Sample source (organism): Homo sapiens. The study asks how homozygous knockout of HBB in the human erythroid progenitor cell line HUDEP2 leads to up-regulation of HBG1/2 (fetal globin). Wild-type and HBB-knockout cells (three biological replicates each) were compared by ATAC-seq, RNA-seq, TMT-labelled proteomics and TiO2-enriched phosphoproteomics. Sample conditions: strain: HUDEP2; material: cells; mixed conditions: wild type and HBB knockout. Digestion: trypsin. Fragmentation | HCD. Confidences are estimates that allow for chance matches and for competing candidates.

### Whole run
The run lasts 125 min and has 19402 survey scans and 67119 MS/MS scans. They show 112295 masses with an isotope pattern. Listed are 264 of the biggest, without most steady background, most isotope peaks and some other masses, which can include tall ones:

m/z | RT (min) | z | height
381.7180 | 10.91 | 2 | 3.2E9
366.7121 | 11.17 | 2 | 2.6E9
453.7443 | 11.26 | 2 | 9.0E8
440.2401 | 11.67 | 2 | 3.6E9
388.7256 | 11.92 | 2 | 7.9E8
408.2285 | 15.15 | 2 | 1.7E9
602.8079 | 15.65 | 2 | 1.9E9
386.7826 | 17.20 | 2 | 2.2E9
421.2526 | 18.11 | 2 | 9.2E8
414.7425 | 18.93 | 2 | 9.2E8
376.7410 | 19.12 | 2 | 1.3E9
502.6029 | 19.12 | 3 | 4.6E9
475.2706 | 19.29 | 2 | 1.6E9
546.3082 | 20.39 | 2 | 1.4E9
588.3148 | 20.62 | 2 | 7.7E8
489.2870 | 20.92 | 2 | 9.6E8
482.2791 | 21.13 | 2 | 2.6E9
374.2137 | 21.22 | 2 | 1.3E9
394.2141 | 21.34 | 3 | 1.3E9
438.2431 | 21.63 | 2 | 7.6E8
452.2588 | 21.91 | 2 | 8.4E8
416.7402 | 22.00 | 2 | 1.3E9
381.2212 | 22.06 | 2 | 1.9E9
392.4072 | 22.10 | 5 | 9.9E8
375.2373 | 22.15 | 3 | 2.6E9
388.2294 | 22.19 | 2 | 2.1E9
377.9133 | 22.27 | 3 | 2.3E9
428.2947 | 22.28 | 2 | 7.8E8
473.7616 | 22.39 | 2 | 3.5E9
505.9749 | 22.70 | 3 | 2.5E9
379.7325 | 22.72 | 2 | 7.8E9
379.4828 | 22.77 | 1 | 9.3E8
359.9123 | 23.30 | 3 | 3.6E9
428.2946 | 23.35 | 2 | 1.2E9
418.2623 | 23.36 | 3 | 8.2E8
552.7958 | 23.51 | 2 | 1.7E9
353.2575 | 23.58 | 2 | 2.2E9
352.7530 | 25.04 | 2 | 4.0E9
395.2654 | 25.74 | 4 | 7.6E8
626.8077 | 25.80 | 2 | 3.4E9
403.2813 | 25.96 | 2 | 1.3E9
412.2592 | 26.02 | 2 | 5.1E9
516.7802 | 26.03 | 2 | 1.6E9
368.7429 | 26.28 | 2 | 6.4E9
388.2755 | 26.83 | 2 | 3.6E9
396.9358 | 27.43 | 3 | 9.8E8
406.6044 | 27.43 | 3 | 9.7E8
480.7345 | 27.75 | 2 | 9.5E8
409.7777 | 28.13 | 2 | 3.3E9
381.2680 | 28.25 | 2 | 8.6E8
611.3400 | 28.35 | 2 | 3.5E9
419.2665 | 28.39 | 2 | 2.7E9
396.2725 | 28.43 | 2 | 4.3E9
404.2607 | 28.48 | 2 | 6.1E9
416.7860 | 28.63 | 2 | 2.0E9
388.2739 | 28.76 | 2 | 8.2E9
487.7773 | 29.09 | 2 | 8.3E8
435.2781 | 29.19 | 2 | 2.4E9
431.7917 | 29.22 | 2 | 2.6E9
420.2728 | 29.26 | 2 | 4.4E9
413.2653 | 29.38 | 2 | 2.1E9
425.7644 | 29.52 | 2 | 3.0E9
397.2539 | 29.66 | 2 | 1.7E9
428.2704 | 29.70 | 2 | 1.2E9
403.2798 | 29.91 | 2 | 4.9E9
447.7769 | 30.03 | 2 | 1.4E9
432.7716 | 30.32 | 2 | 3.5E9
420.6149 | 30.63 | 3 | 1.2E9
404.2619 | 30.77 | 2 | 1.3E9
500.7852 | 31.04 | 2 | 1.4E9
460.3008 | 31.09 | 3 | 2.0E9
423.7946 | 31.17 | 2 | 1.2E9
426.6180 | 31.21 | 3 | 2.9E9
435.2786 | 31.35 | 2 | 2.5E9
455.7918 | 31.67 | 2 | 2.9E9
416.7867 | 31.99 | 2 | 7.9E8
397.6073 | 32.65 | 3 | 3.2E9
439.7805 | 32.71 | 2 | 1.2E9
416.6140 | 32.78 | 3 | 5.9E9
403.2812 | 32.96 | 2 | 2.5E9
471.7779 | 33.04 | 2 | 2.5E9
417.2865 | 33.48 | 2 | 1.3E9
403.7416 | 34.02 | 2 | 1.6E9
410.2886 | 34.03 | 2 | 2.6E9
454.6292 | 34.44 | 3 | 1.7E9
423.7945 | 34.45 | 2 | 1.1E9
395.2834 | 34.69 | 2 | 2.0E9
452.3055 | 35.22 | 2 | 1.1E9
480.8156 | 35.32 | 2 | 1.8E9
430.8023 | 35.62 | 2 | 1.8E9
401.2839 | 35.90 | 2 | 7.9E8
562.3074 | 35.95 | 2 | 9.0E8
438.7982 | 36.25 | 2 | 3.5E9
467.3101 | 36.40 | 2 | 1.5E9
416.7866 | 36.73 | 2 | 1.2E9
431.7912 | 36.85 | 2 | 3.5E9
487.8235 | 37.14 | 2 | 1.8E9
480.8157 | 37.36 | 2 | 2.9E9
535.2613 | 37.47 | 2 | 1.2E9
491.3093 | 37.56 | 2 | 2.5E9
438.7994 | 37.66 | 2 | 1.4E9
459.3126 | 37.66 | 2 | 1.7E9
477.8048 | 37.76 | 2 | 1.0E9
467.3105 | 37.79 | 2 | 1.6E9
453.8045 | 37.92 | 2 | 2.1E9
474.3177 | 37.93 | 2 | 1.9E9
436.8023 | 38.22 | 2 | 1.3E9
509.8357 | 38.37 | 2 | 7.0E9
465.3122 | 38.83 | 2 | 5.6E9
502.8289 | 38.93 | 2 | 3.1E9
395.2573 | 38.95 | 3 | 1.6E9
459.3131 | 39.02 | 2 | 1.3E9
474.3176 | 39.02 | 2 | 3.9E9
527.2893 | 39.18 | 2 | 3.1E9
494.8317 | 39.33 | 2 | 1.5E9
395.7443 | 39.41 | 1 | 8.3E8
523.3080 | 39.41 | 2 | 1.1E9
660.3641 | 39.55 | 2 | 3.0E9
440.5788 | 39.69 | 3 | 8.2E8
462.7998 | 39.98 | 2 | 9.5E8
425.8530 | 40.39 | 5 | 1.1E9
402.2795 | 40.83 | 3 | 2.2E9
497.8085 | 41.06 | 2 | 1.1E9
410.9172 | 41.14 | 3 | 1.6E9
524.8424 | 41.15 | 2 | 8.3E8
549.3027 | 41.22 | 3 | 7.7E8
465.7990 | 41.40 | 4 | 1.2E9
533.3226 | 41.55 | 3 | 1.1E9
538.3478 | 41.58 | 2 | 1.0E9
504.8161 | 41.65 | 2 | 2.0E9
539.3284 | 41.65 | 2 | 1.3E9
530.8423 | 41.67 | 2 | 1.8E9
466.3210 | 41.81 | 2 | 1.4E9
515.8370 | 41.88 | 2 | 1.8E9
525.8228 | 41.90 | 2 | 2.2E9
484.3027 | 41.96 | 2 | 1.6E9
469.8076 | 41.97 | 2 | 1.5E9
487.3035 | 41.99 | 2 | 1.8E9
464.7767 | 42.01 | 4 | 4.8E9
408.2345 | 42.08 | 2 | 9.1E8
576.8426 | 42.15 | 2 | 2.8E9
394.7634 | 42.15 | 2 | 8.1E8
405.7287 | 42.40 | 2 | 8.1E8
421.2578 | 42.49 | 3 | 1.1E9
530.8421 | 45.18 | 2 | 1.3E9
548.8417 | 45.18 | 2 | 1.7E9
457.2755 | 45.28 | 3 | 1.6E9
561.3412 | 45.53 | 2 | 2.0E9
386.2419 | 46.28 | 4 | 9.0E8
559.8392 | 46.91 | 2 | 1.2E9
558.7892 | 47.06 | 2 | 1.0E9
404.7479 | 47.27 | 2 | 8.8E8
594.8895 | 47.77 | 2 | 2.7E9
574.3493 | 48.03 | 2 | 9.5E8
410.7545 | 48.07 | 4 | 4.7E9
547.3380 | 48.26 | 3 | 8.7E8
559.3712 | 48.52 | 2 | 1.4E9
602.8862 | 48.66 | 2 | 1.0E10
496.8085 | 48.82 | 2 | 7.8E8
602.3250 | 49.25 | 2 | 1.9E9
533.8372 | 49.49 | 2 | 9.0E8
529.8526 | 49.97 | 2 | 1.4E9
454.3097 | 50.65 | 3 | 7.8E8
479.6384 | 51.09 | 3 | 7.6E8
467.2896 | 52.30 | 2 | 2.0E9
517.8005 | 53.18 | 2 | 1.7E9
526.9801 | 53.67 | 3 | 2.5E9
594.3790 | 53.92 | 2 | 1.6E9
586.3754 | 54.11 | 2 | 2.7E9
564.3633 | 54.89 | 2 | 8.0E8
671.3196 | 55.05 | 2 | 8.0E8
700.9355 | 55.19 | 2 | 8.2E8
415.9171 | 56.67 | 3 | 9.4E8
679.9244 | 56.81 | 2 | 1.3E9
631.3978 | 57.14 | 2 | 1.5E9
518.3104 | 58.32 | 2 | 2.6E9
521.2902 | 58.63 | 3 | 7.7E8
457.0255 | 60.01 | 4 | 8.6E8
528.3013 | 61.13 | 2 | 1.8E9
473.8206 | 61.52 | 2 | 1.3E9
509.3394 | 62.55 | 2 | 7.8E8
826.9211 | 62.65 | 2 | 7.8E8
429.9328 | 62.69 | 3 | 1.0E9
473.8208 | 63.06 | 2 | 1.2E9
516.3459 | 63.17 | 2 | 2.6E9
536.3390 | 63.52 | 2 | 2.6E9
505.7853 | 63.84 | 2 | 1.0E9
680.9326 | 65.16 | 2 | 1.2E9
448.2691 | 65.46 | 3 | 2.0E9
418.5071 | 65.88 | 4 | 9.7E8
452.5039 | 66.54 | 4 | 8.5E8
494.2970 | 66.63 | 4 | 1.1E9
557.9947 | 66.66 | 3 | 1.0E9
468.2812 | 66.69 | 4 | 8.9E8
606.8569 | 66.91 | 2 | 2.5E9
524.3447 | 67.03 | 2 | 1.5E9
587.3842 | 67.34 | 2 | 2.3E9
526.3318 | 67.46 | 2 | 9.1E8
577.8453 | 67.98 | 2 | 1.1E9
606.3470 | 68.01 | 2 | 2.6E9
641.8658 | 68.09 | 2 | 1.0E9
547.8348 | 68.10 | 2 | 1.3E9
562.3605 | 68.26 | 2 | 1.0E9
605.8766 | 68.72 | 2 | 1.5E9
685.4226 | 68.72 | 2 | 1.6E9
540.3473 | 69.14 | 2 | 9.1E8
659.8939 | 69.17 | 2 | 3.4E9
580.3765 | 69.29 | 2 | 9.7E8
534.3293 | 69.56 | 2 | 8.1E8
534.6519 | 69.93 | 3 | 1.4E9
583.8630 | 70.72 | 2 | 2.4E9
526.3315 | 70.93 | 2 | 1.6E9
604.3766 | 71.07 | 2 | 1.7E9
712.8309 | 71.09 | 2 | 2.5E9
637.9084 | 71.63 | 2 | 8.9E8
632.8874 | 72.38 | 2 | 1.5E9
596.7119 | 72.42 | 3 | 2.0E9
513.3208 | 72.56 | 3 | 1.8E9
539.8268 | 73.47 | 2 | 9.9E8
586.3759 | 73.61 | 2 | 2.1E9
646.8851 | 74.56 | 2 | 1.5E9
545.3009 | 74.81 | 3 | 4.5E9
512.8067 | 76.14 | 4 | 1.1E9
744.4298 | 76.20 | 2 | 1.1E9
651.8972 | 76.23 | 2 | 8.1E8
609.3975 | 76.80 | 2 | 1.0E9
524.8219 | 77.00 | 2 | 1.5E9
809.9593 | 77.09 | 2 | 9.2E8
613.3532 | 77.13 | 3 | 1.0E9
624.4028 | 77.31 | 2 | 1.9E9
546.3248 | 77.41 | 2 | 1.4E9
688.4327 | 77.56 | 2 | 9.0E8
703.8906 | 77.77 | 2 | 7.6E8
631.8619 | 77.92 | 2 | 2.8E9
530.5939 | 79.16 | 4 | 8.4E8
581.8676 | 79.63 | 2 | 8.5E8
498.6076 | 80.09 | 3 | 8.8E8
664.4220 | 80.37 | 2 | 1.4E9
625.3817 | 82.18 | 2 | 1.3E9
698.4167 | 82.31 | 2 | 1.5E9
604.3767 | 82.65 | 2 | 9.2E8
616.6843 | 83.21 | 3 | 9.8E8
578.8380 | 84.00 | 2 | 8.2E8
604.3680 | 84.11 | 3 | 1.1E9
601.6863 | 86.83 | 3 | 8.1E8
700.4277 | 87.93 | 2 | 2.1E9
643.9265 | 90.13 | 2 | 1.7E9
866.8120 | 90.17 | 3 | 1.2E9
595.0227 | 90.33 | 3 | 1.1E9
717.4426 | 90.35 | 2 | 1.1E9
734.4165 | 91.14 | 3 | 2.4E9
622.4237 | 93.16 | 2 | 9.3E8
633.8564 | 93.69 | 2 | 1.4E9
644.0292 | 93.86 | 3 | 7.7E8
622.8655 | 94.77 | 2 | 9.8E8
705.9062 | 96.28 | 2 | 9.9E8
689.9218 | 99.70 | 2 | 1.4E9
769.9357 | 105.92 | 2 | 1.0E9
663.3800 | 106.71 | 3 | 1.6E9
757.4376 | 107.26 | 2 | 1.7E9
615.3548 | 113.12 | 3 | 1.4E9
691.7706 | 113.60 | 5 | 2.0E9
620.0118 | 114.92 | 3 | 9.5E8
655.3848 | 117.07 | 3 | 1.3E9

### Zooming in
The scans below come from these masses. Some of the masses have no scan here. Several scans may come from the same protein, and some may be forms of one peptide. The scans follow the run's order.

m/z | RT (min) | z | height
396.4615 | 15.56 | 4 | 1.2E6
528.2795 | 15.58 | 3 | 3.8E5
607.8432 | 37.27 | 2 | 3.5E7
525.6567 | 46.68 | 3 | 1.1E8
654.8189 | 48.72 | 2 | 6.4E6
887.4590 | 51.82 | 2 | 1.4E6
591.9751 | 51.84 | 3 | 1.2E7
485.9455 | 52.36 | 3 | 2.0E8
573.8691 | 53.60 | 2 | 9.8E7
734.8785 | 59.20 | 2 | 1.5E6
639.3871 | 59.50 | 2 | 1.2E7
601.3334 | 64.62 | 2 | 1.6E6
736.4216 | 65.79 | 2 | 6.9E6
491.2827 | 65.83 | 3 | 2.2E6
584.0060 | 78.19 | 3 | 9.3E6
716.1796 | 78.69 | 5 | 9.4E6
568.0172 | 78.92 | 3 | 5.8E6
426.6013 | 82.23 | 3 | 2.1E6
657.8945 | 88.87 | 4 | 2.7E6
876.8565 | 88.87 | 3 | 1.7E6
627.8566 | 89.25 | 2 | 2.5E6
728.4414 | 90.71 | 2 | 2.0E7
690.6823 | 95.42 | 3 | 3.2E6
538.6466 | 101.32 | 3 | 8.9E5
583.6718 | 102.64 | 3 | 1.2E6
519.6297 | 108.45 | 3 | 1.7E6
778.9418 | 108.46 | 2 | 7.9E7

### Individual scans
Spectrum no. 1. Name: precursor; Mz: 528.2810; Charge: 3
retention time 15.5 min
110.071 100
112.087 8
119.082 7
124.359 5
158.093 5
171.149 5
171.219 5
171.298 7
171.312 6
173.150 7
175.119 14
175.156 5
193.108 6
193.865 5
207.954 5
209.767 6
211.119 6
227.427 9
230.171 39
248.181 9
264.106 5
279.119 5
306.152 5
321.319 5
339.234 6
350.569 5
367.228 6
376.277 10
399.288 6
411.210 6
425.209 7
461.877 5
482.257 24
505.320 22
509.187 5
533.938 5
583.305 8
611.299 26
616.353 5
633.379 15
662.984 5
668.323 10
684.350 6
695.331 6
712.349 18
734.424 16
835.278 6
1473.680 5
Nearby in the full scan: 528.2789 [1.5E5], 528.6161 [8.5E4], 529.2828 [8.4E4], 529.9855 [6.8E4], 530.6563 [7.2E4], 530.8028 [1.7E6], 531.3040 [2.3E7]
Match: [TMT6plex]-HDETHTQEK[TMT6plex], high
From: Zinc finger protein 33A (ZNF33A, Q06730)
Fragment annotation:
- y1 +K[TMT6plex], 376.277
- y2 +E, 505.320
- y3 +Q, 633.379
- y4 +T, 734.424
- b1 +[TMT6plex]-H, 367.228
- b2 +D, 482.257
- b3 +E, 611.299
- b3++, 306.152
- b4 +T, 712.349
- b5++ +H, 425.209
- y3-NH3, 616.353
- a1, 339.234
- a3, 583.305
- a4, 684.350
- immonium H, 110.071
- tag ion, 230.171

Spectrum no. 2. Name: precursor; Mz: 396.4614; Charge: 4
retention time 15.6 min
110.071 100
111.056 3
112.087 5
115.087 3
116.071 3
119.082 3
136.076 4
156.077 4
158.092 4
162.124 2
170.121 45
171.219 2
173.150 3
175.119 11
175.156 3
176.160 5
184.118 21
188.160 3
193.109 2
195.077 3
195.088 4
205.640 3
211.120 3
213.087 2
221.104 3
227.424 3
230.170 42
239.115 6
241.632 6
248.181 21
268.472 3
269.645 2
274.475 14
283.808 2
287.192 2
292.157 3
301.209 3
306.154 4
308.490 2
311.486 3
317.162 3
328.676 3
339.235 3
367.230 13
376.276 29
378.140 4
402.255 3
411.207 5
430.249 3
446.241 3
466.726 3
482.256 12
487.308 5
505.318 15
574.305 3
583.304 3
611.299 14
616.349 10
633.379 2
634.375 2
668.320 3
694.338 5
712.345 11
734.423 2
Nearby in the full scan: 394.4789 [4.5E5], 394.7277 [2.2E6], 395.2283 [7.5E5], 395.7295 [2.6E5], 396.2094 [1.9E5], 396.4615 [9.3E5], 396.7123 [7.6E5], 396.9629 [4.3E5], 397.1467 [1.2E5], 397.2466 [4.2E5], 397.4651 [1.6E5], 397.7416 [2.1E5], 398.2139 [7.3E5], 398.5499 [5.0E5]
Same neutral mass as scan 1, in a different charge state and at about the same time. Shared peaks include that scan's b2, b3, b3++, b4, y1, y2, y3 and y4.
Match: [TMT6plex]-HDETHTQEK[TMT6plex], high
From: Zinc finger protein 33A (ZNF33A, Q06730)
Fragment annotation:
- y1 +K[TMT6plex], 376.276
- y2 +E, 505.318
- y3 +Q, 633.379
- y4 +T, 734.423
- b1 +[TMT6plex]-H, 367.230
- b1++, 184.118
- b2 +D, 482.256
- b2++, 241.632
- b3 +E, 611.299
- b3++, 306.154
- b4 +T, 712.345
- b5+++ +H, 283.808
- y2-H2O, 487.308
- y3-NH3, 616.349
- b4-H2O, 694.338
- b6-H2O++, 466.726
- a1, 339.235
- a3, 583.304
- internal TH-CO, 211.120
- internal TH-H2O, 221.104
- internal TH, 239.115
- immonium H, 110.071
- tag ion, 230.170

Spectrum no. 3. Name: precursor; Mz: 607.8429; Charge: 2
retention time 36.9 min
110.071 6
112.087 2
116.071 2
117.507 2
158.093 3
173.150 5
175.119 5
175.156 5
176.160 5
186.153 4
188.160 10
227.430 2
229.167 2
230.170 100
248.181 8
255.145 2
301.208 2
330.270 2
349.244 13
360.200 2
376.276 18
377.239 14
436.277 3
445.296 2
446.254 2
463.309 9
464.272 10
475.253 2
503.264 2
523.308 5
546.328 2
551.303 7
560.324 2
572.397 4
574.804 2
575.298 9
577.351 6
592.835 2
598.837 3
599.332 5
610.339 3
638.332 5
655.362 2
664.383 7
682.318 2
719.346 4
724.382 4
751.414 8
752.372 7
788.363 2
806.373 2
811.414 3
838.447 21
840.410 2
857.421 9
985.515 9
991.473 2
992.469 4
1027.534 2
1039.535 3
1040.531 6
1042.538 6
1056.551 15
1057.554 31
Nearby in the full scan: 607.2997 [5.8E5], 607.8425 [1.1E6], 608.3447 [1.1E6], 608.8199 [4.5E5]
Match: [TMT6plex]-FSSSNSK[TMT6plex], high
From: 5'-nucleotidase domain-containing protein 1 (NT5DC1, Q5TFE4)
Fragment annotation:
- y1 +K[TMT6plex], 376.276
- y2 +S, 463.309
- y3 +N, 577.351
- y4 +S, 664.383
- y5 +S, 751.414
- y6 +S, 838.447
- b1 +[TMT6plex]-F, 377.239
- b2 +S, 464.272
- b3 +S, 551.303
- b4 +S, 638.332
- b5 +N, 752.372
- y2-H2O, 445.296
- y3-NH3, 560.324
- a1, 349.244
- a2, 436.277
- a3, 523.308
- a4, 610.339
- a5, 724.382
- p-H2O++, 598.837
- p-NH3++, 599.332
- tag ion, 230.170

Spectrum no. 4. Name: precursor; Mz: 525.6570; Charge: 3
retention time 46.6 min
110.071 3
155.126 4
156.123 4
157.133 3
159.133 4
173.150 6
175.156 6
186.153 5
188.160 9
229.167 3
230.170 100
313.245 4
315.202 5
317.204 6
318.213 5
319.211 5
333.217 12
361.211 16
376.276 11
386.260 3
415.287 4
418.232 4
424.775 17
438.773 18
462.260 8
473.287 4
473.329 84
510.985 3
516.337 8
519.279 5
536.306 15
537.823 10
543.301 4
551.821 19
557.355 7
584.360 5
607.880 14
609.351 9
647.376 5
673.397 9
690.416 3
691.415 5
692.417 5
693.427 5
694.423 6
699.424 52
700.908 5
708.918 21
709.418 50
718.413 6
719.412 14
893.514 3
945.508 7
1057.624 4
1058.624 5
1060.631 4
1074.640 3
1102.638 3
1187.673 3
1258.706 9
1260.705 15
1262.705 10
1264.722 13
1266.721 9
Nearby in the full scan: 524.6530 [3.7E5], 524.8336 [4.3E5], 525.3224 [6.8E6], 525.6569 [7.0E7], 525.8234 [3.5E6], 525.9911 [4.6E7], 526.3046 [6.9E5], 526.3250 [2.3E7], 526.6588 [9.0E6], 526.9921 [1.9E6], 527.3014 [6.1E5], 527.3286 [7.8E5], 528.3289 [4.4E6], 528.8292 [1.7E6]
Match: [TMT6plex]-MTGK[TMT6plex]PEPK[TMT6plex], high
From: 5'-nucleotidase domain-containing protein 1 (NT5DC1, Q5TFE4)
Fragment annotation:
- y1 +K[TMT6plex], 376.276
- y2 +P, 473.329
- y4 +PE, 699.424
- y6++ +GK[TMT6plex], 557.355
- y7++ +T, 607.880
- b1 +[TMT6plex]-M, 361.211
- b2 +T, 462.260
- b3 +G, 519.279
- b4++ +K[TMT6plex], 438.773
- b6 +PE, 1102.638
- b6++, 551.821
- y3-H2O, 584.360
- a1, 333.217
- a6, 1074.640
- internal TGK[TMT6plex], 516.337
- tag ion, 230.170

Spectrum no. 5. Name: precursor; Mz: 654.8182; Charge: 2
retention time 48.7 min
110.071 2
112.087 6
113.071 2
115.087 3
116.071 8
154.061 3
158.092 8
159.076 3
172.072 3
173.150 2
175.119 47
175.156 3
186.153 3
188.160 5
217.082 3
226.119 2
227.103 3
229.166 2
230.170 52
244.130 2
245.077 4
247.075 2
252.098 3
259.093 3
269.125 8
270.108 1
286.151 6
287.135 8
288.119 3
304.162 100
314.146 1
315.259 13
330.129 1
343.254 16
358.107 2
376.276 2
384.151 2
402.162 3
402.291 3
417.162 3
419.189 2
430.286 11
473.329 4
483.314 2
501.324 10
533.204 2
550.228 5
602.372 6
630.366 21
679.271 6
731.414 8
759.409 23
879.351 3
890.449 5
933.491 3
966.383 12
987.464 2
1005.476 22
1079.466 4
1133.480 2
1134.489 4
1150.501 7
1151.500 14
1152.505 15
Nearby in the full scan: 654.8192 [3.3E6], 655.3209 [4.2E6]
Match: [TMT6plex]-LSAEEMDER, high
From: Ras GTPase-activating-like protein IQGAP2 (IQGAP2, Q13576)
Fragment annotation:
- y1 +R, 175.119
- y2 +E, 304.162
- y3 +D, 419.189
- y4 +M, 550.228
- y5 +E, 679.271
- y7 +AE, 879.351
- y8 +S, 966.383
- b1 +[TMT6plex]-L, 343.254
- b2 +S, 430.286
- b3 +A, 501.324
- b4 +E, 630.366
- b5 +E, 759.409
- b6 +M, 890.449
- b7 +D, 1005.476
- y1-NH3, 158.092
- y2-H2O, 286.151
- y2-NH3, 287.135
- y3-NH3, 402.162
- y4-NH3, 533.204
- b3-H2O, 483.314
- b7-H2O, 987.464
- a1, 315.259
- a2, 402.291
- a3, 473.329
- a4, 602.372
- a5, 731.414
- internal SA, 159.076
- internal DE-CO, 217.082
- internal DE, 245.077
- internal MD, 247.075
- internal EE, 259.093
- internal SAE-H2O, 270.108
- internal SAE, 288.119
- internal AEE, 330.129
- internal SAEE, 417.162
- immonium R-NH3, 112.087
- tag ion, 230.170

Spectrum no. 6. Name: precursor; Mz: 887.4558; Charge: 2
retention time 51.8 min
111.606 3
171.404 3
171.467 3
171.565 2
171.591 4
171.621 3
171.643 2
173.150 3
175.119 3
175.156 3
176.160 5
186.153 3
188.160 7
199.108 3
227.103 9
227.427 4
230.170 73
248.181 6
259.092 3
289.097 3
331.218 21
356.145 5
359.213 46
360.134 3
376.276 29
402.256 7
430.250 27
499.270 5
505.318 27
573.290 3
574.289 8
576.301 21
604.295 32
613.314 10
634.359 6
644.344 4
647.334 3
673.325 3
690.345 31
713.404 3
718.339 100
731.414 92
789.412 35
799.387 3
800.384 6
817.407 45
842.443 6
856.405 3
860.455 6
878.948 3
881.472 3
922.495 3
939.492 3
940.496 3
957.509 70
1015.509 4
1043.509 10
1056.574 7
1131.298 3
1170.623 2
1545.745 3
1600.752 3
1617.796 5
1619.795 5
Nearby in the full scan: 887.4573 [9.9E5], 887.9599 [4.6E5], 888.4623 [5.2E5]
Match: [+229.1629]-EAC[+71.0371]NVPEPEEK[+229.1629], fairly high
From: Ras GTPase-activating-like protein IQGAP2 (IQGAP2, Q13576)
Fragment annotation:
- y1 +K[+229.1629], 376.276
- y2 +E, 505.318
- y3 +E, 634.359
- y4 +P, 731.414
- y5 +E, 860.455
- y6 +P, 957.509
- y7 +V, 1056.574
- y8 +N, 1170.623
- b1 +[+229.1629]-E, 359.213
- b2 +A, 430.250
- b3 +C[+71.0371], 604.295
- b4 +N, 718.339
- b5 +V, 817.407
- b7 +PE, 1043.509
- y4-H2O, 713.404
- y5-H2O, 842.443
- y6-H2O, 939.492
- b5-NH3, 800.384
- a1, 331.218
- a2, 402.256
- a3, 576.301
- a4, 690.345
- a5, 789.412
- a7, 1015.509
- p-NH3++, 878.948
- internal PE-CO, 199.108
- internal PE, 227.103
- internal EE, 259.092
- internal C[+71.0371]N, 289.097
- internal EPE, 356.145
- internal AC[+71.0371]N, 360.134
- tag ion, 230.170
- y6-H2O M+1, 940.496

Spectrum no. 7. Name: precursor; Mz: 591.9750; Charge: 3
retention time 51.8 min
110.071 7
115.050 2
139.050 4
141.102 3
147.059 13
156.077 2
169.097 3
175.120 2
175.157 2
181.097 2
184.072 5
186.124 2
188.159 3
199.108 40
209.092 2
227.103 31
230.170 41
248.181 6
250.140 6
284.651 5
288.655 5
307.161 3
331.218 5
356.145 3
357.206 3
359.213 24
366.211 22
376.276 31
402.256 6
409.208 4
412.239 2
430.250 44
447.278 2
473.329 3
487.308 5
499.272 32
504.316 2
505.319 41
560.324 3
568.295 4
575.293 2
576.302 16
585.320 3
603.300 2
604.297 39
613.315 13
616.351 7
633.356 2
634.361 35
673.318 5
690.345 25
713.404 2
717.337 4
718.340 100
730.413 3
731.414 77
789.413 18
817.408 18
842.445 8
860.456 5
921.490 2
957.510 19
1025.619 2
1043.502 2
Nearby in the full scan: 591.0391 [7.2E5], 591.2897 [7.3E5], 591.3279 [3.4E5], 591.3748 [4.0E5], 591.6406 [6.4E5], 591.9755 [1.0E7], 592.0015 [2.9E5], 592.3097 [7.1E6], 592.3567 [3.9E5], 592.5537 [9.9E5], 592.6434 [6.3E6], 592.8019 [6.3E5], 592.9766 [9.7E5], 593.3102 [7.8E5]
Same neutral mass as scan 6, in a different charge state and at about the same time. Recurring here: scan 6's b5, b7, y1, y2, y3, y4, y5 and y6.
Match: [+229.1629]-EAC[+71.0371]NVPEPEEK[+229.1629], fairly high
From: Ras GTPase-activating-like protein IQGAP2 (IQGAP2, Q13576)
Fragment annotation:
- y1 +K[+229.1629], 376.276
- y2 +E, 505.319
- y3 +E, 634.361
- y4 +P, 731.414
- y4++, 366.211
- y5 +E, 860.456
- y6 +P, 957.510
- b1 +[+229.1629]-E, 359.213
- b2 +A, 430.250
- b3 +C[+71.0371], 604.297
- b4 +N, 718.340
- b5 +V, 817.408
- b7 +PE, 1043.502
- y2-H2O, 487.308
- y3-H2O, 616.351
- y4-H2O, 713.404
- y4-H2O++, 357.206
- y5-H2O, 842.445
- b2-H2O, 412.239
- a1, 331.218
- a2, 402.256
- a3, 576.302
- a4, 690.345
- a5, 789.413
- internal PE-CO, 199.108
- internal PE-H2O, 209.092
- internal PE, 227.103
- internal EPE, 356.145
- tag ion, 230.170

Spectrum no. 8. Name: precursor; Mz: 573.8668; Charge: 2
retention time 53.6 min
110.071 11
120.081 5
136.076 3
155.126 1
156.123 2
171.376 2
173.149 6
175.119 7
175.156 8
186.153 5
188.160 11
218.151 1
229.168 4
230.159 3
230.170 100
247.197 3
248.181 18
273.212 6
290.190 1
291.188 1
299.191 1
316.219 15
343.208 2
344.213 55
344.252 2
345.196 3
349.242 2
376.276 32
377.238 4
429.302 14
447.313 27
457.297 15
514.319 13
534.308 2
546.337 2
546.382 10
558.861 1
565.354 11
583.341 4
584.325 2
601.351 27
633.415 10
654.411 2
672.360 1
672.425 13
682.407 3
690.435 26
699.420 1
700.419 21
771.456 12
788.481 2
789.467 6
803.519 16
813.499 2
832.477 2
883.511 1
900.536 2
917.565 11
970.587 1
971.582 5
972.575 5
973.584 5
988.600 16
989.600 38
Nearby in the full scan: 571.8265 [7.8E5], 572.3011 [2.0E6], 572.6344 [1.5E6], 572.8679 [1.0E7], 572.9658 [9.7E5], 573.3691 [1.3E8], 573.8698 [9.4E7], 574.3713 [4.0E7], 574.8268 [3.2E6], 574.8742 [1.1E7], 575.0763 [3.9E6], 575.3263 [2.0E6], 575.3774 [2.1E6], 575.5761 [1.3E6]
Match: [TMT6plex]-NLGSVAK[TMT6plex], high
From: Ras GTPase-activating-like protein IQGAP2 (IQGAP2, Q13576)
Fragment annotation:
- y1 +K[TMT6plex], 376.276
- y2 +A, 447.313
- y3 +V, 546.382
- y4 +S, 633.415
- y5 +G, 690.435
- y6 +L, 803.519
- b1 +[TMT6plex]-N, 344.213
- b2 +L, 457.297
- b3 +G, 514.319
- b4 +S, 601.351
- b5 +V, 700.419
- b6 +A, 771.456
- y5-H2O, 672.425
- b4-H2O, 583.341
- b4-NH3, 584.325
- b5-H2O, 682.407
- a1, 316.219
- a2, 429.302
- p-NH3++, 565.354
- tag ion, 230.170

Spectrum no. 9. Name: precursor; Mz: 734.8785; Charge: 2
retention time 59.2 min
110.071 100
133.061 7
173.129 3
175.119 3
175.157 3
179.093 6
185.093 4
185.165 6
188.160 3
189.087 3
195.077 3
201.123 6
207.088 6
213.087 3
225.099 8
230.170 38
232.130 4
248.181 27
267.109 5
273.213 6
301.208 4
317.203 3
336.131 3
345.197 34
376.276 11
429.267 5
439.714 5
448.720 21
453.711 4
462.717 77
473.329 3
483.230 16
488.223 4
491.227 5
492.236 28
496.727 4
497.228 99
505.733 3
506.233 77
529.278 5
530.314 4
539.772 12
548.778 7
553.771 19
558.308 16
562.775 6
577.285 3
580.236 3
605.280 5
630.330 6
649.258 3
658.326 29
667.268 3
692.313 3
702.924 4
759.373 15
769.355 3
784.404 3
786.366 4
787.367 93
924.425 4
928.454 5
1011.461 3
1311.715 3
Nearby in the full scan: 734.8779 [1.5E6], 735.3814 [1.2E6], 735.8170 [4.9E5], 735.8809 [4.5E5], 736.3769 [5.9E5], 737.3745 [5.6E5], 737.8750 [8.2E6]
Match: [TMT6plex]-DPSEEHSLLVN, high
From: Mucolipin-1 (MCOLN1, Q9GZU1)
Fragment annotation:
- y1 +N, 133.061
- y2 +V, 232.130
- b1 +[TMT6plex]-D, 345.197
- b3 +PS, 529.278
- b4 +E, 658.326
- b5 +E, 787.367
- b6 +H, 924.425
- b6++, 462.717
- b7 +S, 1011.461
- b7++, 506.233
- b8++ +L, 562.775
- b5-H2O, 769.355
- b6-H2O++, 453.711
- b7-H2O++, 497.228
- b8-H2O++, 553.771
- a1, 317.203
- a4, 630.330
- a5, 759.373
- internal SL-CO, 173.129
- internal PS, 185.093
- internal SL, 201.123
- internal HS-H2O, 207.088
- internal HS, 225.099
- internal EH, 267.109
- internal PSEEH, 580.236
- internal PSEEHS, 667.268
- immonium H, 110.071
- tag ion, 230.170

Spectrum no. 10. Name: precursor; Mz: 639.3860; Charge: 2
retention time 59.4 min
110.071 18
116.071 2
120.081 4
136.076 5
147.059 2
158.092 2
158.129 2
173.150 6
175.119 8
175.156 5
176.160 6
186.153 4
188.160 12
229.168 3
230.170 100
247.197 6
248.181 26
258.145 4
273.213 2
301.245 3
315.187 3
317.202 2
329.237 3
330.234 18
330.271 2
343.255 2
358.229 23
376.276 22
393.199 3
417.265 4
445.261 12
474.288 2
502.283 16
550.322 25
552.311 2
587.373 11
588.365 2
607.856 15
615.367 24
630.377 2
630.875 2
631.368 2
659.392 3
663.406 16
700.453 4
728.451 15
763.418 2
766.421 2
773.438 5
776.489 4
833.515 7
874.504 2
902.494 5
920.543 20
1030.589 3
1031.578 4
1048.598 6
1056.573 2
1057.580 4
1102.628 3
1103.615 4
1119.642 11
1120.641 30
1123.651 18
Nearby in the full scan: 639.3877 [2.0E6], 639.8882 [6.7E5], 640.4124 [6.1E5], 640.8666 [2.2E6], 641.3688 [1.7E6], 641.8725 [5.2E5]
Match: [+229.1629]-QSGLLC[+71.0371]K[+229.1629], fairly high
From: Terminal uridylyltransferase 7 (TUT7, Q5VYS8)
Fragment annotation:
- y1 +K[+229.1629], 376.276
- y2 +C[+71.0371], 550.322
- y3 +L, 663.406
- y4 +L, 776.489
- y5 +G, 833.515
- y6 +S, 920.543
- b1 +[+229.1629]-Q, 358.229
- b2 +S, 445.261
- b3 +G, 502.283
- b4 +L, 615.367
- b5 +L, 728.451
- b6 +C[+71.0371], 902.494
- a1, 330.234
- a3, 474.288
- a4, 587.373
- a5, 700.453
- a6, 874.504
- p-H2O++, 630.377
- p-NH3++, 630.875
- internal SGL, 258.145
- tag ion, 230.170

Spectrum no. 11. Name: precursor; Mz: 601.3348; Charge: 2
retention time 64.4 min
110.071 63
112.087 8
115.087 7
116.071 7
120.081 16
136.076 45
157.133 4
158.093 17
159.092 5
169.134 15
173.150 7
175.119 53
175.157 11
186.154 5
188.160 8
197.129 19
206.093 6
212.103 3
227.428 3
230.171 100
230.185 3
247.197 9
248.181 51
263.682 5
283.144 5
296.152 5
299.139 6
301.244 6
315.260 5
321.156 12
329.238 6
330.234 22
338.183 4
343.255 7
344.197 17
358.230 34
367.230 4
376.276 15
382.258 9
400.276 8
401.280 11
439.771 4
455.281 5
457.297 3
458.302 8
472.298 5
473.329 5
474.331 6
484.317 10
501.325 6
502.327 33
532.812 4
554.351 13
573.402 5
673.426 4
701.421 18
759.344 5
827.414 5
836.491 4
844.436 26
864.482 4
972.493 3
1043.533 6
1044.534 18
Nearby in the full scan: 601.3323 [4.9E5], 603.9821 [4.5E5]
Match: [TMT6plex]-QPVFYYR, high
From: DnaJ homolog subfamily C member 1 (DNAJC1, Q96KC8)
Fragment annotation:
- y1 +R, 175.119
- y2 +Y, 338.183
- y6, 844.436
- b1 +[TMT6plex]-Q, 358.230
- b2 +P, 455.281
- b3 +V, 554.351
- b4 +F, 701.421
- b5 +Y, 864.482
- y1-NH3, 158.093
- y2-NH3, 321.156
- y6-NH3, 827.414
- a1, 330.234
- a4, 673.426
- a5, 836.491
- internal PVF, 344.197
- immonium R-NH3, 112.087
- immonium F, 120.081
- immonium Y, 136.076
- tag ion, 230.171

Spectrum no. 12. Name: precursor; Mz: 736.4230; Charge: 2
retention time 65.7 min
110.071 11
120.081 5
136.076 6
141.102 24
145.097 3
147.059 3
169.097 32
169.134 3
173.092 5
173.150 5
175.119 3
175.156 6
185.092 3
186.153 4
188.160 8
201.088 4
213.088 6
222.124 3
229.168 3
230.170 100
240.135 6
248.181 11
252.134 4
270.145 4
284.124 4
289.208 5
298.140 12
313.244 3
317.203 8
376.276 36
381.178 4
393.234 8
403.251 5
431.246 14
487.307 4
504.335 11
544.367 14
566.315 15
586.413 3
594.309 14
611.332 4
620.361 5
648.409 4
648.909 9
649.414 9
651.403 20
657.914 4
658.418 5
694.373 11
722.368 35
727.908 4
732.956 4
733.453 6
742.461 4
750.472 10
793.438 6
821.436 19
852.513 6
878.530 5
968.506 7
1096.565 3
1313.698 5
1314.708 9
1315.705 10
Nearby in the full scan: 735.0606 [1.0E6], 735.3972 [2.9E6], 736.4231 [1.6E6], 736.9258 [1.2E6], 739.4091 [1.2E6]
Match: [TMT6plex]-SNYQVFQK[TMT6plex], high
From: Mediator of RNA polymerase II transcription subunit 27 (MED27, Q6P2C8)
Fragment annotation:
- y1 +K[TMT6plex], 376.276
- y2 +Q, 504.335
- y3 +F, 651.403
- y4 +V, 750.472
- y5 +Q, 878.530
- b1 +[TMT6plex]-S, 317.203
- b2 +N, 431.246
- b3 +Y, 594.309
- b4 +Q, 722.368
- b5 +V, 821.436
- b6 +F, 968.506
- b7 +Q, 1096.565
- y2-NH3, 487.307
- a1, 289.208
- a2, 403.251
- a3, 566.315
- a4, 694.373
- a5, 793.438
- p-NH3++, 727.908
- immonium F, 120.081
- immonium Y, 136.076
- tag ion, 230.170

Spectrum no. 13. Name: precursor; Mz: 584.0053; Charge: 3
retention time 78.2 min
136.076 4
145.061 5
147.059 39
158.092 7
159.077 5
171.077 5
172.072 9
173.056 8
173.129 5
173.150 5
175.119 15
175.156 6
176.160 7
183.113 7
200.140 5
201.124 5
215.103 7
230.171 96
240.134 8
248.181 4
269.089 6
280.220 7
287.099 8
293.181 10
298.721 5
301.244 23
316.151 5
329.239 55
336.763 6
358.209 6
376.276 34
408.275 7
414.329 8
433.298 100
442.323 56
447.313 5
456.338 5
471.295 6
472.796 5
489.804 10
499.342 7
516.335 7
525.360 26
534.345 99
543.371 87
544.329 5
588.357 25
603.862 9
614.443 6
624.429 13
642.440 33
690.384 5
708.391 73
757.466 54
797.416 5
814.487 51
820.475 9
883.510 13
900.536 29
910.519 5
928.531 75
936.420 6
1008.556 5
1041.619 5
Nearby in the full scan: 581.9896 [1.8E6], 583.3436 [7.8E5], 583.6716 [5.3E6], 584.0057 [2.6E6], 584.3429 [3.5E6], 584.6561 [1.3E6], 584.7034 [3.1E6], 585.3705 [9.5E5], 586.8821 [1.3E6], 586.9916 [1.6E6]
Match: [+229.1629]-VITVDGNIC[+71.0371]TGK[+229.1629] picked at isotope +1, fairly high
From: NADH dehydrogenase [ubiquinone] 1 alpha subcomplex subunit 10, mitochondrial (NDUFA10, O95299)
Fragment annotation:
- y1 +K[+229.1629], 376.276
- y2 +G, 433.298
- y3 +T, 534.345
- y4 +C[+71.0371], 708.391
- b1 +[+229.1629]-V, 329.239
- b2 +I, 442.323
- b3 +T, 543.371
- b4 +V, 642.440
- b5 +D, 757.466
- b6 +G, 814.487
- b7 +N, 928.531
- b8 +I, 1041.619
- y3-H2O, 516.335
- y4-H2O, 690.384
- b3-H2O, 525.360
- b4-H2O, 624.429
- b7-H2O, 910.519
- a1, 301.244
- a2, 414.329
- a4, 614.443
- a7, 900.536
- internal DG-CO, 145.061
- internal TG, 159.077
- internal GN, 172.072
- internal DG, 173.056
- internal TV-CO, 173.129
- internal TV-H2O, 183.113
- internal TV, 201.124
- internal VD, 215.103
- internal DGN, 287.099
- internal TVD, 316.151
- tag ion, 230.171

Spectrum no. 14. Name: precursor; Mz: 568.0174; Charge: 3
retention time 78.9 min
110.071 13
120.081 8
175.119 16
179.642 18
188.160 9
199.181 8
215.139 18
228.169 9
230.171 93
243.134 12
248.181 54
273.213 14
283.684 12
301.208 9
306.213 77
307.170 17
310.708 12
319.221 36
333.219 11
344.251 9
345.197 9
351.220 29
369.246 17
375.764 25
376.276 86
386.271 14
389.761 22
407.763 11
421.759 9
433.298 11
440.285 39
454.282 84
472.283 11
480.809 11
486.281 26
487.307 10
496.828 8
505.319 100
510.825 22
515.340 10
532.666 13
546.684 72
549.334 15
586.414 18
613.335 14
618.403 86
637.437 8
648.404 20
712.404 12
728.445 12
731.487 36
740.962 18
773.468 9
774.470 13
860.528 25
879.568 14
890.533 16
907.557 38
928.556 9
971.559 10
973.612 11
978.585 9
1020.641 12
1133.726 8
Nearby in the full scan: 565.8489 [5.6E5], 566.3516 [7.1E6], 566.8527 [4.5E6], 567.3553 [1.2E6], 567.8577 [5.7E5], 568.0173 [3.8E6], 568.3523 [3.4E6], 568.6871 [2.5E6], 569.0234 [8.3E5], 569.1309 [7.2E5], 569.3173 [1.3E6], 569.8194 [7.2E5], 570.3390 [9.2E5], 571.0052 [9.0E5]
Match: [TMT6plex]-RPM[Oxidation]VIEIIEK[TMT6plex], high
From: Complex I assembly factor TMEM126B, mitochondrial (TMEM126B, Q8IUX1)
Fragment annotation:
- y1 +K[TMT6plex], 376.276
- y2 +E, 505.319
- y3 +I, 618.403
- y4 +I, 731.487
- y5 +E, 860.528
- y6 +I, 973.612
- y6++, 487.307
- b1 +[TMT6plex]-R, 386.271
- b5++, 421.759
- b6 +E, 971.559
- b6++, 486.281
- b3-NH3, 613.335
- b3-NH3++, 307.170
- b4-NH3, 712.404
- b6-CH4SO, 907.557
- b7-CH4SO, 1020.641
- b8-CH4SO, 1133.726
- p-CH4SO+++, 546.684
- tag ion, 230.171

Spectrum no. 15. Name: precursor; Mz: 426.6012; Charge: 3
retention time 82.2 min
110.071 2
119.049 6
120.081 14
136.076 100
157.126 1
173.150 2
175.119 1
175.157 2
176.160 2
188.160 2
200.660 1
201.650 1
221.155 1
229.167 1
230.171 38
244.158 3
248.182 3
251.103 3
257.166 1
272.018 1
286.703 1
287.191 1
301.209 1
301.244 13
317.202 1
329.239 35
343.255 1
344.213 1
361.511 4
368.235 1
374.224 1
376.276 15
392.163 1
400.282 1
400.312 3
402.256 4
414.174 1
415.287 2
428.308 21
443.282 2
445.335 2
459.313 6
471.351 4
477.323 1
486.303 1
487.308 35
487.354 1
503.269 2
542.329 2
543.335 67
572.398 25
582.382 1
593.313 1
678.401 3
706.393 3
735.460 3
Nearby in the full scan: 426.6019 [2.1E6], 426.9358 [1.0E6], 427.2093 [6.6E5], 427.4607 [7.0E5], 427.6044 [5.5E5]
Match: [TMT6plex]-VVDYLT[Dehydrated]K[TMT6plex], fairly high
From: 5'-nucleotidase domain-containing protein 1 (NT5DC1, Q5TFE4)
Fragment annotation:
- y1 +K[TMT6plex], 376.276
- y2 +T[Dehydrated], 459.313
- y3 +L, 572.398
- y3++, 286.703
- y4 +Y, 735.460
- y4++, 368.235
- b1 +[TMT6plex]-V, 329.239
- b2 +V, 428.308
- b3 +D, 543.335
- b4 +Y, 706.393
- y2-H2O++, 221.155
- a1, 301.244
- a2, 400.312
- a4, 678.401
- immonium Y, 136.076
- tag ion, 230.171

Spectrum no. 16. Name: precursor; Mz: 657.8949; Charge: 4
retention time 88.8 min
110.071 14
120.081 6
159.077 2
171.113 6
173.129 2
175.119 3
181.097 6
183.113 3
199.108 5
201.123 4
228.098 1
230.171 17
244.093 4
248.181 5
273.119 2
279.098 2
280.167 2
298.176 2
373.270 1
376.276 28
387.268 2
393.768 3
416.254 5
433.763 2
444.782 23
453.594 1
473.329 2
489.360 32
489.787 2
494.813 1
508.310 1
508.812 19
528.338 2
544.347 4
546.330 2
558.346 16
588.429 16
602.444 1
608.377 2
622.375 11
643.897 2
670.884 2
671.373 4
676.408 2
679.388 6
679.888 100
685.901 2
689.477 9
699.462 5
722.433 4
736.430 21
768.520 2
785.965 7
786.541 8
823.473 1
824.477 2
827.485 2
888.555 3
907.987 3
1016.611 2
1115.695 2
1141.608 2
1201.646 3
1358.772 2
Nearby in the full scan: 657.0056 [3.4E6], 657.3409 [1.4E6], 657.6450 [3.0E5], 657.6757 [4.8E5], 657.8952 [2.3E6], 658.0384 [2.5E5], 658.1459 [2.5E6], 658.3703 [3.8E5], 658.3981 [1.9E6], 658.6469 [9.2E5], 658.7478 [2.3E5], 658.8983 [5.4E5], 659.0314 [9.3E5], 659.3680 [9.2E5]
Match: [TMT6plex]-SK[TMT6plex]VDQVQDIVTGNPTVIK[TMT6plex], high
From: Ras GTPase-activating-like protein IQGAP2 (IQGAP2, Q13576)
Fragment annotation:
- y1 +K[TMT6plex], 376.276
- y2 +I, 489.360
- y3 +V, 588.429
- y4 +T, 689.477
- y5++ +P, 393.768
- b3++ +[TMT6plex]-SK[TMT6plex]V, 387.268
- b4 +D, 888.555
- b4++, 444.782
- b5 +Q, 1016.611
- b5++, 508.812
- b6++ +V, 558.346
- b7++ +Q, 622.375
- b8 +D, 1358.772
- b8++, 679.888
- b9++ +I, 736.430
- b10++ +V, 785.965
- y5-H2O, 768.520
- b8-H2O++, 670.884
- b8-NH3++, 671.373
- b11-H2O++, 827.485
- internal TG, 159.077
- internal PT-CO, 171.113
- internal VT-CO, 173.129
- internal PT-H2O, 181.097
- internal VT-H2O, 183.113
- internal PT, 199.108
- internal VT, 201.123
- internal DQ, 244.093
- internal TGN, 273.119
- internal PTV-H2O, 280.167
- internal PTV, 298.176
- tag ion, 230.171

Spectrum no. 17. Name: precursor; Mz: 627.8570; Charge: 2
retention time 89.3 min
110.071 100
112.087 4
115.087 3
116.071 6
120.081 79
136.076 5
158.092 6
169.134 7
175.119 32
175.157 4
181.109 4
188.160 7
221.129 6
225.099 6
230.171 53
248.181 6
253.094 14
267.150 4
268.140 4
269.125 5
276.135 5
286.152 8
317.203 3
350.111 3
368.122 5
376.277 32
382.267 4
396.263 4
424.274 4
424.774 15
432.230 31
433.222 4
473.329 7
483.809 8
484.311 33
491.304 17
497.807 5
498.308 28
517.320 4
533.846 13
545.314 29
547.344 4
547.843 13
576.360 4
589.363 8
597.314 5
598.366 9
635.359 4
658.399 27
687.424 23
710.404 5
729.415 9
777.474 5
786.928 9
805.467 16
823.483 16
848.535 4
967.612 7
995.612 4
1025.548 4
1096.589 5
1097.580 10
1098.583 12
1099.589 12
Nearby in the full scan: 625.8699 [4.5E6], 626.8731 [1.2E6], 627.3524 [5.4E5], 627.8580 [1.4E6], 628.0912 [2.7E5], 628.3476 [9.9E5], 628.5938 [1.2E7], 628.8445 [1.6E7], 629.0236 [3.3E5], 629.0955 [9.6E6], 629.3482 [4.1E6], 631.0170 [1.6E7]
Match: [TMT6plex]-SDIIFFQR, high
From: Interleukin-18 (IL18, Q14116)
Fragment annotation:
- y1 +R, 175.119
- y4 +FFQ, 597.314
- y5 +I, 710.404
- y6 +I, 823.483
- b1 +[TMT6plex]-S, 317.203
- b2 +D, 432.230
- b3 +I, 545.314
- b4 +I, 658.399
- b5 +F, 805.467
- y1-NH3, 158.092
- y2-NH3, 286.152
- y3-NH3, 433.222
- a3, 517.320
- a5, 777.474
- immonium R-NH3, 112.087
- immonium F, 120.081
- tag ion, 230.171

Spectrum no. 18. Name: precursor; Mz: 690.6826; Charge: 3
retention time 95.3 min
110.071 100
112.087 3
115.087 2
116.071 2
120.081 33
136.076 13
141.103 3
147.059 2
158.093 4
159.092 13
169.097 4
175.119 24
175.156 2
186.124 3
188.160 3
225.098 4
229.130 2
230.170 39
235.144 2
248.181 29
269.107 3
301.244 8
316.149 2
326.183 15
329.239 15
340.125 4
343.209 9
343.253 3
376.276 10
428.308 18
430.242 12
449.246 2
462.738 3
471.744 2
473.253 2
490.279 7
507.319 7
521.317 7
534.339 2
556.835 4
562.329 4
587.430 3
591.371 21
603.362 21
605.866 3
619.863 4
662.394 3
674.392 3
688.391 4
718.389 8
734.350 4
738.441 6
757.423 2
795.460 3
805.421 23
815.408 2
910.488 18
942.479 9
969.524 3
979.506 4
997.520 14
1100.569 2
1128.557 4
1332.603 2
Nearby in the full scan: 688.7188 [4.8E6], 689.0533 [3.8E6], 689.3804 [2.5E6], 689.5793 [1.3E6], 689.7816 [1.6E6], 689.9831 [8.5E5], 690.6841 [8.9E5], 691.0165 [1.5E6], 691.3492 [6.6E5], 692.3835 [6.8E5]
Match: [TMT6plex]-VVYFGDSMHSDIFPAR, high
From: 5'-nucleotidase domain-containing protein 1 (NT5DC1, Q5TFE4)
Fragment annotation:
- y1 +R, 175.119
- y3 +PA, 343.209
- y4 +F, 490.279
- y5 +I, 603.362
- y6 +D, 718.389
- y7 +S, 805.421
- y8 +H, 942.479
- y8++, 471.744
- y12, 1332.603
- b1 +[TMT6plex]-V, 329.239
- b2 +V, 428.308
- b3 +Y, 591.371
- b4 +F, 738.441
- b5 +G, 795.460
- b6 +D, 910.488
- b7 +S, 997.520
- b8 +M, 1128.557
- b11++ +HSD, 734.350
- y1-NH3, 158.093
- y2-NH3, 229.130
- y3-NH3, 326.183
- y4-NH3, 473.253
- y8-H2O++, 462.738
- b7-H2O, 979.506
- a1, 301.244
- a7, 969.524
- a8, 1100.569
- internal PA-CO, 141.103
- internal PA, 169.097
- internal HS, 225.098
- internal MH, 269.107
- internal SDI, 316.149
- internal HSD, 340.125
- immonium H, 110.071
- immonium R-NH3, 112.087
- immonium F, 120.081
- immonium Y, 136.076
- tag ion, 230.170

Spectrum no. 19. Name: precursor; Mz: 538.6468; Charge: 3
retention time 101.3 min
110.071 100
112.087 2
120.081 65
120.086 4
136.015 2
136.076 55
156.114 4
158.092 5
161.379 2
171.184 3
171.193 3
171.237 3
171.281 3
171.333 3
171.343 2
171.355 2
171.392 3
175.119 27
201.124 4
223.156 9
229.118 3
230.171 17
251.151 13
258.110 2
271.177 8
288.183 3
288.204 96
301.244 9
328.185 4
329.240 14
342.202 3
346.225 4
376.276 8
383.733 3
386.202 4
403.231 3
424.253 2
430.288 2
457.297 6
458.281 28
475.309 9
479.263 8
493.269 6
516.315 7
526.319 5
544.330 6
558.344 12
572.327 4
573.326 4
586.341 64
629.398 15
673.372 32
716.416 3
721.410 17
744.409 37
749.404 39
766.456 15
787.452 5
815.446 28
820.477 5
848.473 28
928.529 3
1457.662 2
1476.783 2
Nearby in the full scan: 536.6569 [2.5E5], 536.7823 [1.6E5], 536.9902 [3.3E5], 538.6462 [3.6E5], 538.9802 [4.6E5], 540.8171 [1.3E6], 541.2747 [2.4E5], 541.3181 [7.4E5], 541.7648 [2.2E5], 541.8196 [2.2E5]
Match: [TMT6plex]-VEQYVHLLDIR, high
From: Protein fantom (RPGRIP1L, Q68CZ1)
Fragment annotation:
- y1 +R, 175.119
- y2 +I, 288.204
- y3 +D, 403.231
- y4 +L, 516.315
- y5 +L, 629.398
- y6 +H, 766.456
- y6++, 383.733
- b1 +[TMT6plex]-V, 329.240
- b2 +E, 458.281
- b3 +Q, 586.341
- b4 +Y, 749.404
- b5 +V, 848.473
- b6++ +H, 493.269
- y1-NH3, 158.092
- y2-NH3, 271.177
- y3-NH3, 386.202
- a1, 301.244
- a2, 430.288
- a3, 558.344
- a4, 721.410
- a5, 820.477
- internal LD-CO, 201.124
- internal HL-CO, 223.156
- internal LD, 229.118
- internal HL, 251.151
- internal EQ, 258.110
- internal LLD, 342.202
- internal HLLD, 479.263
- immonium H, 110.071
- immonium R-NH3, 112.087
- immonium Y, 136.076
- tag ion, 230.171

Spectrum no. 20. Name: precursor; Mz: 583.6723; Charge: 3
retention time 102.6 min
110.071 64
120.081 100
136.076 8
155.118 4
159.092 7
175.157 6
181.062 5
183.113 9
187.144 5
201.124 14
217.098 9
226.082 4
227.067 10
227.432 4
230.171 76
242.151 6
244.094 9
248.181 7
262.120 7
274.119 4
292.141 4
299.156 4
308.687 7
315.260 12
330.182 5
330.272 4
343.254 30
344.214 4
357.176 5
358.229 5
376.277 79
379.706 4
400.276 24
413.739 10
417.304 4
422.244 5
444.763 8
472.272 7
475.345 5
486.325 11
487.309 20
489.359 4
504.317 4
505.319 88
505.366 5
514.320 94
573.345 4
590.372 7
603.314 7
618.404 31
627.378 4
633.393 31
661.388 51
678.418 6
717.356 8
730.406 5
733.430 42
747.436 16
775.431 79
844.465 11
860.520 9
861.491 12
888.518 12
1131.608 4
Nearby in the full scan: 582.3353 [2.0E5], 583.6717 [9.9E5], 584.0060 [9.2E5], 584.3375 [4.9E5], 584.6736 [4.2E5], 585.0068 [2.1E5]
Match: [TMT6plex]-LGNFNLQDIEK[TMT6plex], high
From: Terminal uridylyltransferase 7 (TUT7, Q5VYS8)
Fragment annotation:
- y1 +K[TMT6plex], 376.277
- y2 +E, 505.319
- y3 +I, 618.404
- y4 +D, 733.430
- y5 +Q, 861.491
- b1 +[TMT6plex]-L, 343.254
- b2 +G, 400.276
- b3 +N, 514.320
- b4 +F, 661.388
- b5 +N, 775.431
- b6 +L, 888.518
- b8 +QD, 1131.608
- y2-H2O, 487.309
- y5-NH3, 844.465
- y5-H2O++, 422.244
- a1, 315.260
- a3, 486.325
- a4, 633.393
- a5, 747.436
- a6, 860.520
- internal LQ, 242.151
- internal QD, 244.094
- internal NF, 262.120
- internal LQD, 357.176
- immonium F, 120.081
- tag ion, 230.171

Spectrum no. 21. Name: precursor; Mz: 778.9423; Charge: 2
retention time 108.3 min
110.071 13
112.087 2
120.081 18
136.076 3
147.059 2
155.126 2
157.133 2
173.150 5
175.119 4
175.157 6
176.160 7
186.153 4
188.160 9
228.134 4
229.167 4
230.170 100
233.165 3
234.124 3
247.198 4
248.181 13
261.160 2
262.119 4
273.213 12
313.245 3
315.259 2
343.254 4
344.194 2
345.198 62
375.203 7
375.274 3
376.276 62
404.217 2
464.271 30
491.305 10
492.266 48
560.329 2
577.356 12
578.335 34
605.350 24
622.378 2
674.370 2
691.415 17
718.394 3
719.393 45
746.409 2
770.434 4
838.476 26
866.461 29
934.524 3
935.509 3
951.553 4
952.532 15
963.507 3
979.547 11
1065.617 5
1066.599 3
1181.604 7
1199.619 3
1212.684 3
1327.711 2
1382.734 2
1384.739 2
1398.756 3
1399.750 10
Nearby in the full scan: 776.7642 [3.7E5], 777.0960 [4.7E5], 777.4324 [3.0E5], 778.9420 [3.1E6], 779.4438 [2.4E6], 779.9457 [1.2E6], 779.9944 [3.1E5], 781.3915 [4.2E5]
Match: [TMT6plex]-DFINFISDK[TMT6plex], high
From: Thioredoxin-related transmembrane protein 1 (TMX1, Q9H3N1)
Fragment annotation:
- y1 +K[TMT6plex], 376.276
- y2 +D, 491.305
- y3 +S, 578.335
- y4 +I, 691.415
- y6 +NF, 952.532
- y7 +I, 1065.617
- y8 +F, 1212.684
- b1 +[TMT6plex]-D, 345.198
- b2 +F, 492.266
- b3 +I, 605.350
- b4 +N, 719.393
- b5 +F, 866.461
- b6 +I, 979.547
- b8 +SD, 1181.604
- y3-H2O, 560.329
- y6-H2O, 934.524
- y6-NH3, 935.509
- a2, 464.271
- a3, 577.356
- a6, 951.553
- p-NH3++, 770.434
- internal IN, 228.134
- internal FI-CO, 233.165
- internal NF-CO, 234.124
- internal FI, 261.160
- internal NF, 262.119
- internal FIN, 375.203
- immonium F, 120.081
- tag ion, 230.170

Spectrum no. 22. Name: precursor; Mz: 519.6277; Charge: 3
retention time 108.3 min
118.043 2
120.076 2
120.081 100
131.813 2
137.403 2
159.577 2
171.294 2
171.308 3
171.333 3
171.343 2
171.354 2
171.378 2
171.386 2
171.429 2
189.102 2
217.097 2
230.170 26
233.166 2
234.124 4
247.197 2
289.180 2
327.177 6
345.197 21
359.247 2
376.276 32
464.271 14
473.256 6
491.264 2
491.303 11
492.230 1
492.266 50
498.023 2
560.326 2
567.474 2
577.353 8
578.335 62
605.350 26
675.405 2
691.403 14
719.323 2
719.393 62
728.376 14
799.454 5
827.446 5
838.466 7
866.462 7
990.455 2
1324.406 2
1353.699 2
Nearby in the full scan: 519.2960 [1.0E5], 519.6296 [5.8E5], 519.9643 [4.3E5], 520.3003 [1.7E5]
The same neutral mass as scan 21, in a different charge state and at about the same time. Shared peaks include that scan's b1, b2, b3, b4, b5, y1, y2 and y3.
Match: [TMT6plex]-DFINFISDK[TMT6plex], high
From: Thioredoxin-related transmembrane protein 1 (TMX1, Q9H3N1)
Fragment annotation:
- y1 +K[TMT6plex], 376.276
- y2 +D, 491.303
- y3 +S, 578.335
- b1 +[TMT6plex]-D, 345.197
- b2 +F, 492.266
- b3 +I, 605.350
- b4 +N, 719.393
- b5 +F, 866.462
- y1-NH3, 359.247
- y3-H2O, 560.326
- a2, 464.271
- a3, 577.353
- a5, 838.466
- immonium F, 120.081
- tag ion, 230.170

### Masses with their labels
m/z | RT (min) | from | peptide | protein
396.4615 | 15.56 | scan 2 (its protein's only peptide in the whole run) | [TMT6plex]-HDETHTQEK[TMT6plex] | ZNF33A (rests on one peptide)
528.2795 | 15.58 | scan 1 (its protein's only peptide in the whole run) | [TMT6plex]-HDETHTQEK[TMT6plex] | ZNF33A (rests on one peptide)
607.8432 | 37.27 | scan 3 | [TMT6plex]-FSSSNSK[TMT6plex] | NT5DC1
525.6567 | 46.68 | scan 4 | [TMT6plex]-MTGK[TMT6plex]PEPK[TMT6plex] | NT5DC1
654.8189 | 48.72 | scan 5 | [TMT6plex]-LSAEEMDER | IQGAP2
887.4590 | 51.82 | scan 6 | [+229.1629]-EAC[+71.0371]NVPEPEEK[+229.1629] | IQGAP2
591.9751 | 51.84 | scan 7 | [+229.1629]-EAC[+71.0371]NVPEPEEK[+229.1629] | IQGAP2
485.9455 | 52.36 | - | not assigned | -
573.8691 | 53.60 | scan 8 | [TMT6plex]-NLGSVAK[TMT6plex] | IQGAP2
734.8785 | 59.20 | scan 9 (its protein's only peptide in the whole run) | [TMT6plex]-DPSEEHSLLVN | MCOLN1 (rests on one peptide)
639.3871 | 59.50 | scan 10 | [+229.1629]-QSGLLC[+71.0371]K[+229.1629] | TUT7
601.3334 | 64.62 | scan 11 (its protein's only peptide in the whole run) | [TMT6plex]-QPVFYYR | DNAJC1 (rests on one peptide)
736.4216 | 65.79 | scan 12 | [TMT6plex]-SNYQVFQK[TMT6plex] | MED27
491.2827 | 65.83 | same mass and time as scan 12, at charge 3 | [TMT6plex]-SNYQVFQK[TMT6plex] | MED27
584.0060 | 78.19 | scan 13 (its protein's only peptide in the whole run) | [+229.1629]-VITVDGNIC[+71.0371]TGK[+229.1629] picked at isotope +1 | NDUFA10 (rests on one peptide)
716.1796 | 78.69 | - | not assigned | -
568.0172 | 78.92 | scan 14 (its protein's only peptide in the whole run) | [TMT6plex]-RPM[Oxidation]VIEIIEK[TMT6plex] | TMEM126B (rests on one peptide)
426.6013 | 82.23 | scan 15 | [TMT6plex]-VVDYLT[Dehydrated]K[TMT6plex] | NT5DC1
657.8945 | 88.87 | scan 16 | [TMT6plex]-SK[TMT6plex]VDQVQDIVTGNPTVIK[TMT6plex] | IQGAP2
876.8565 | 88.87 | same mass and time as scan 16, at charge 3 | [TMT6plex]-SK[TMT6plex]VDQVQDIVTGNPTVIK[TMT6plex] | IQGAP2
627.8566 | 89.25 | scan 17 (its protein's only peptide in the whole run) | [TMT6plex]-SDIIFFQR | IL18 (rests on one peptide)
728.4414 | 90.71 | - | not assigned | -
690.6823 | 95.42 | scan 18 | [TMT6plex]-VVYFGDSMHSDIFPAR | NT5DC1
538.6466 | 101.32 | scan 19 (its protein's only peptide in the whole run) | [TMT6plex]-VEQYVHLLDIR | RPGRIP1L (rests on one peptide)
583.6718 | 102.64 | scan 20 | [TMT6plex]-LGNFNLQDIEK[TMT6plex] | TUT7
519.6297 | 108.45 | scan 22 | [TMT6plex]-DFINFISDK[TMT6plex] | TMX1
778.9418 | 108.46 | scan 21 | [TMT6plex]-DFINFISDK[TMT6plex] | TMX1

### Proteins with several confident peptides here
- Scans 3, 4, 15 and 18: 4 peptides of 5'-nucleotidase domain-containing protein 1 (NT5DC1, Q5TFE4). These scans cover residues 142-148, 300-323 and 428-434 of its 455 residues.
- Scans 5, 6, 7, 8 and 16: 4 peptides of Ras GTPase-activating-like protein IQGAP2 (IQGAP2, Q13576). These scans cover residues 23-31, 949-966, 1137-1143 and 1181-1191 of its 1575 residues.
- Scans 10 and 20: 2 peptides of Terminal uridylyltransferase 7 (TUT7, Q5VYS8). These scans cover residues 402-408 and 494-504 of its 1495 residues.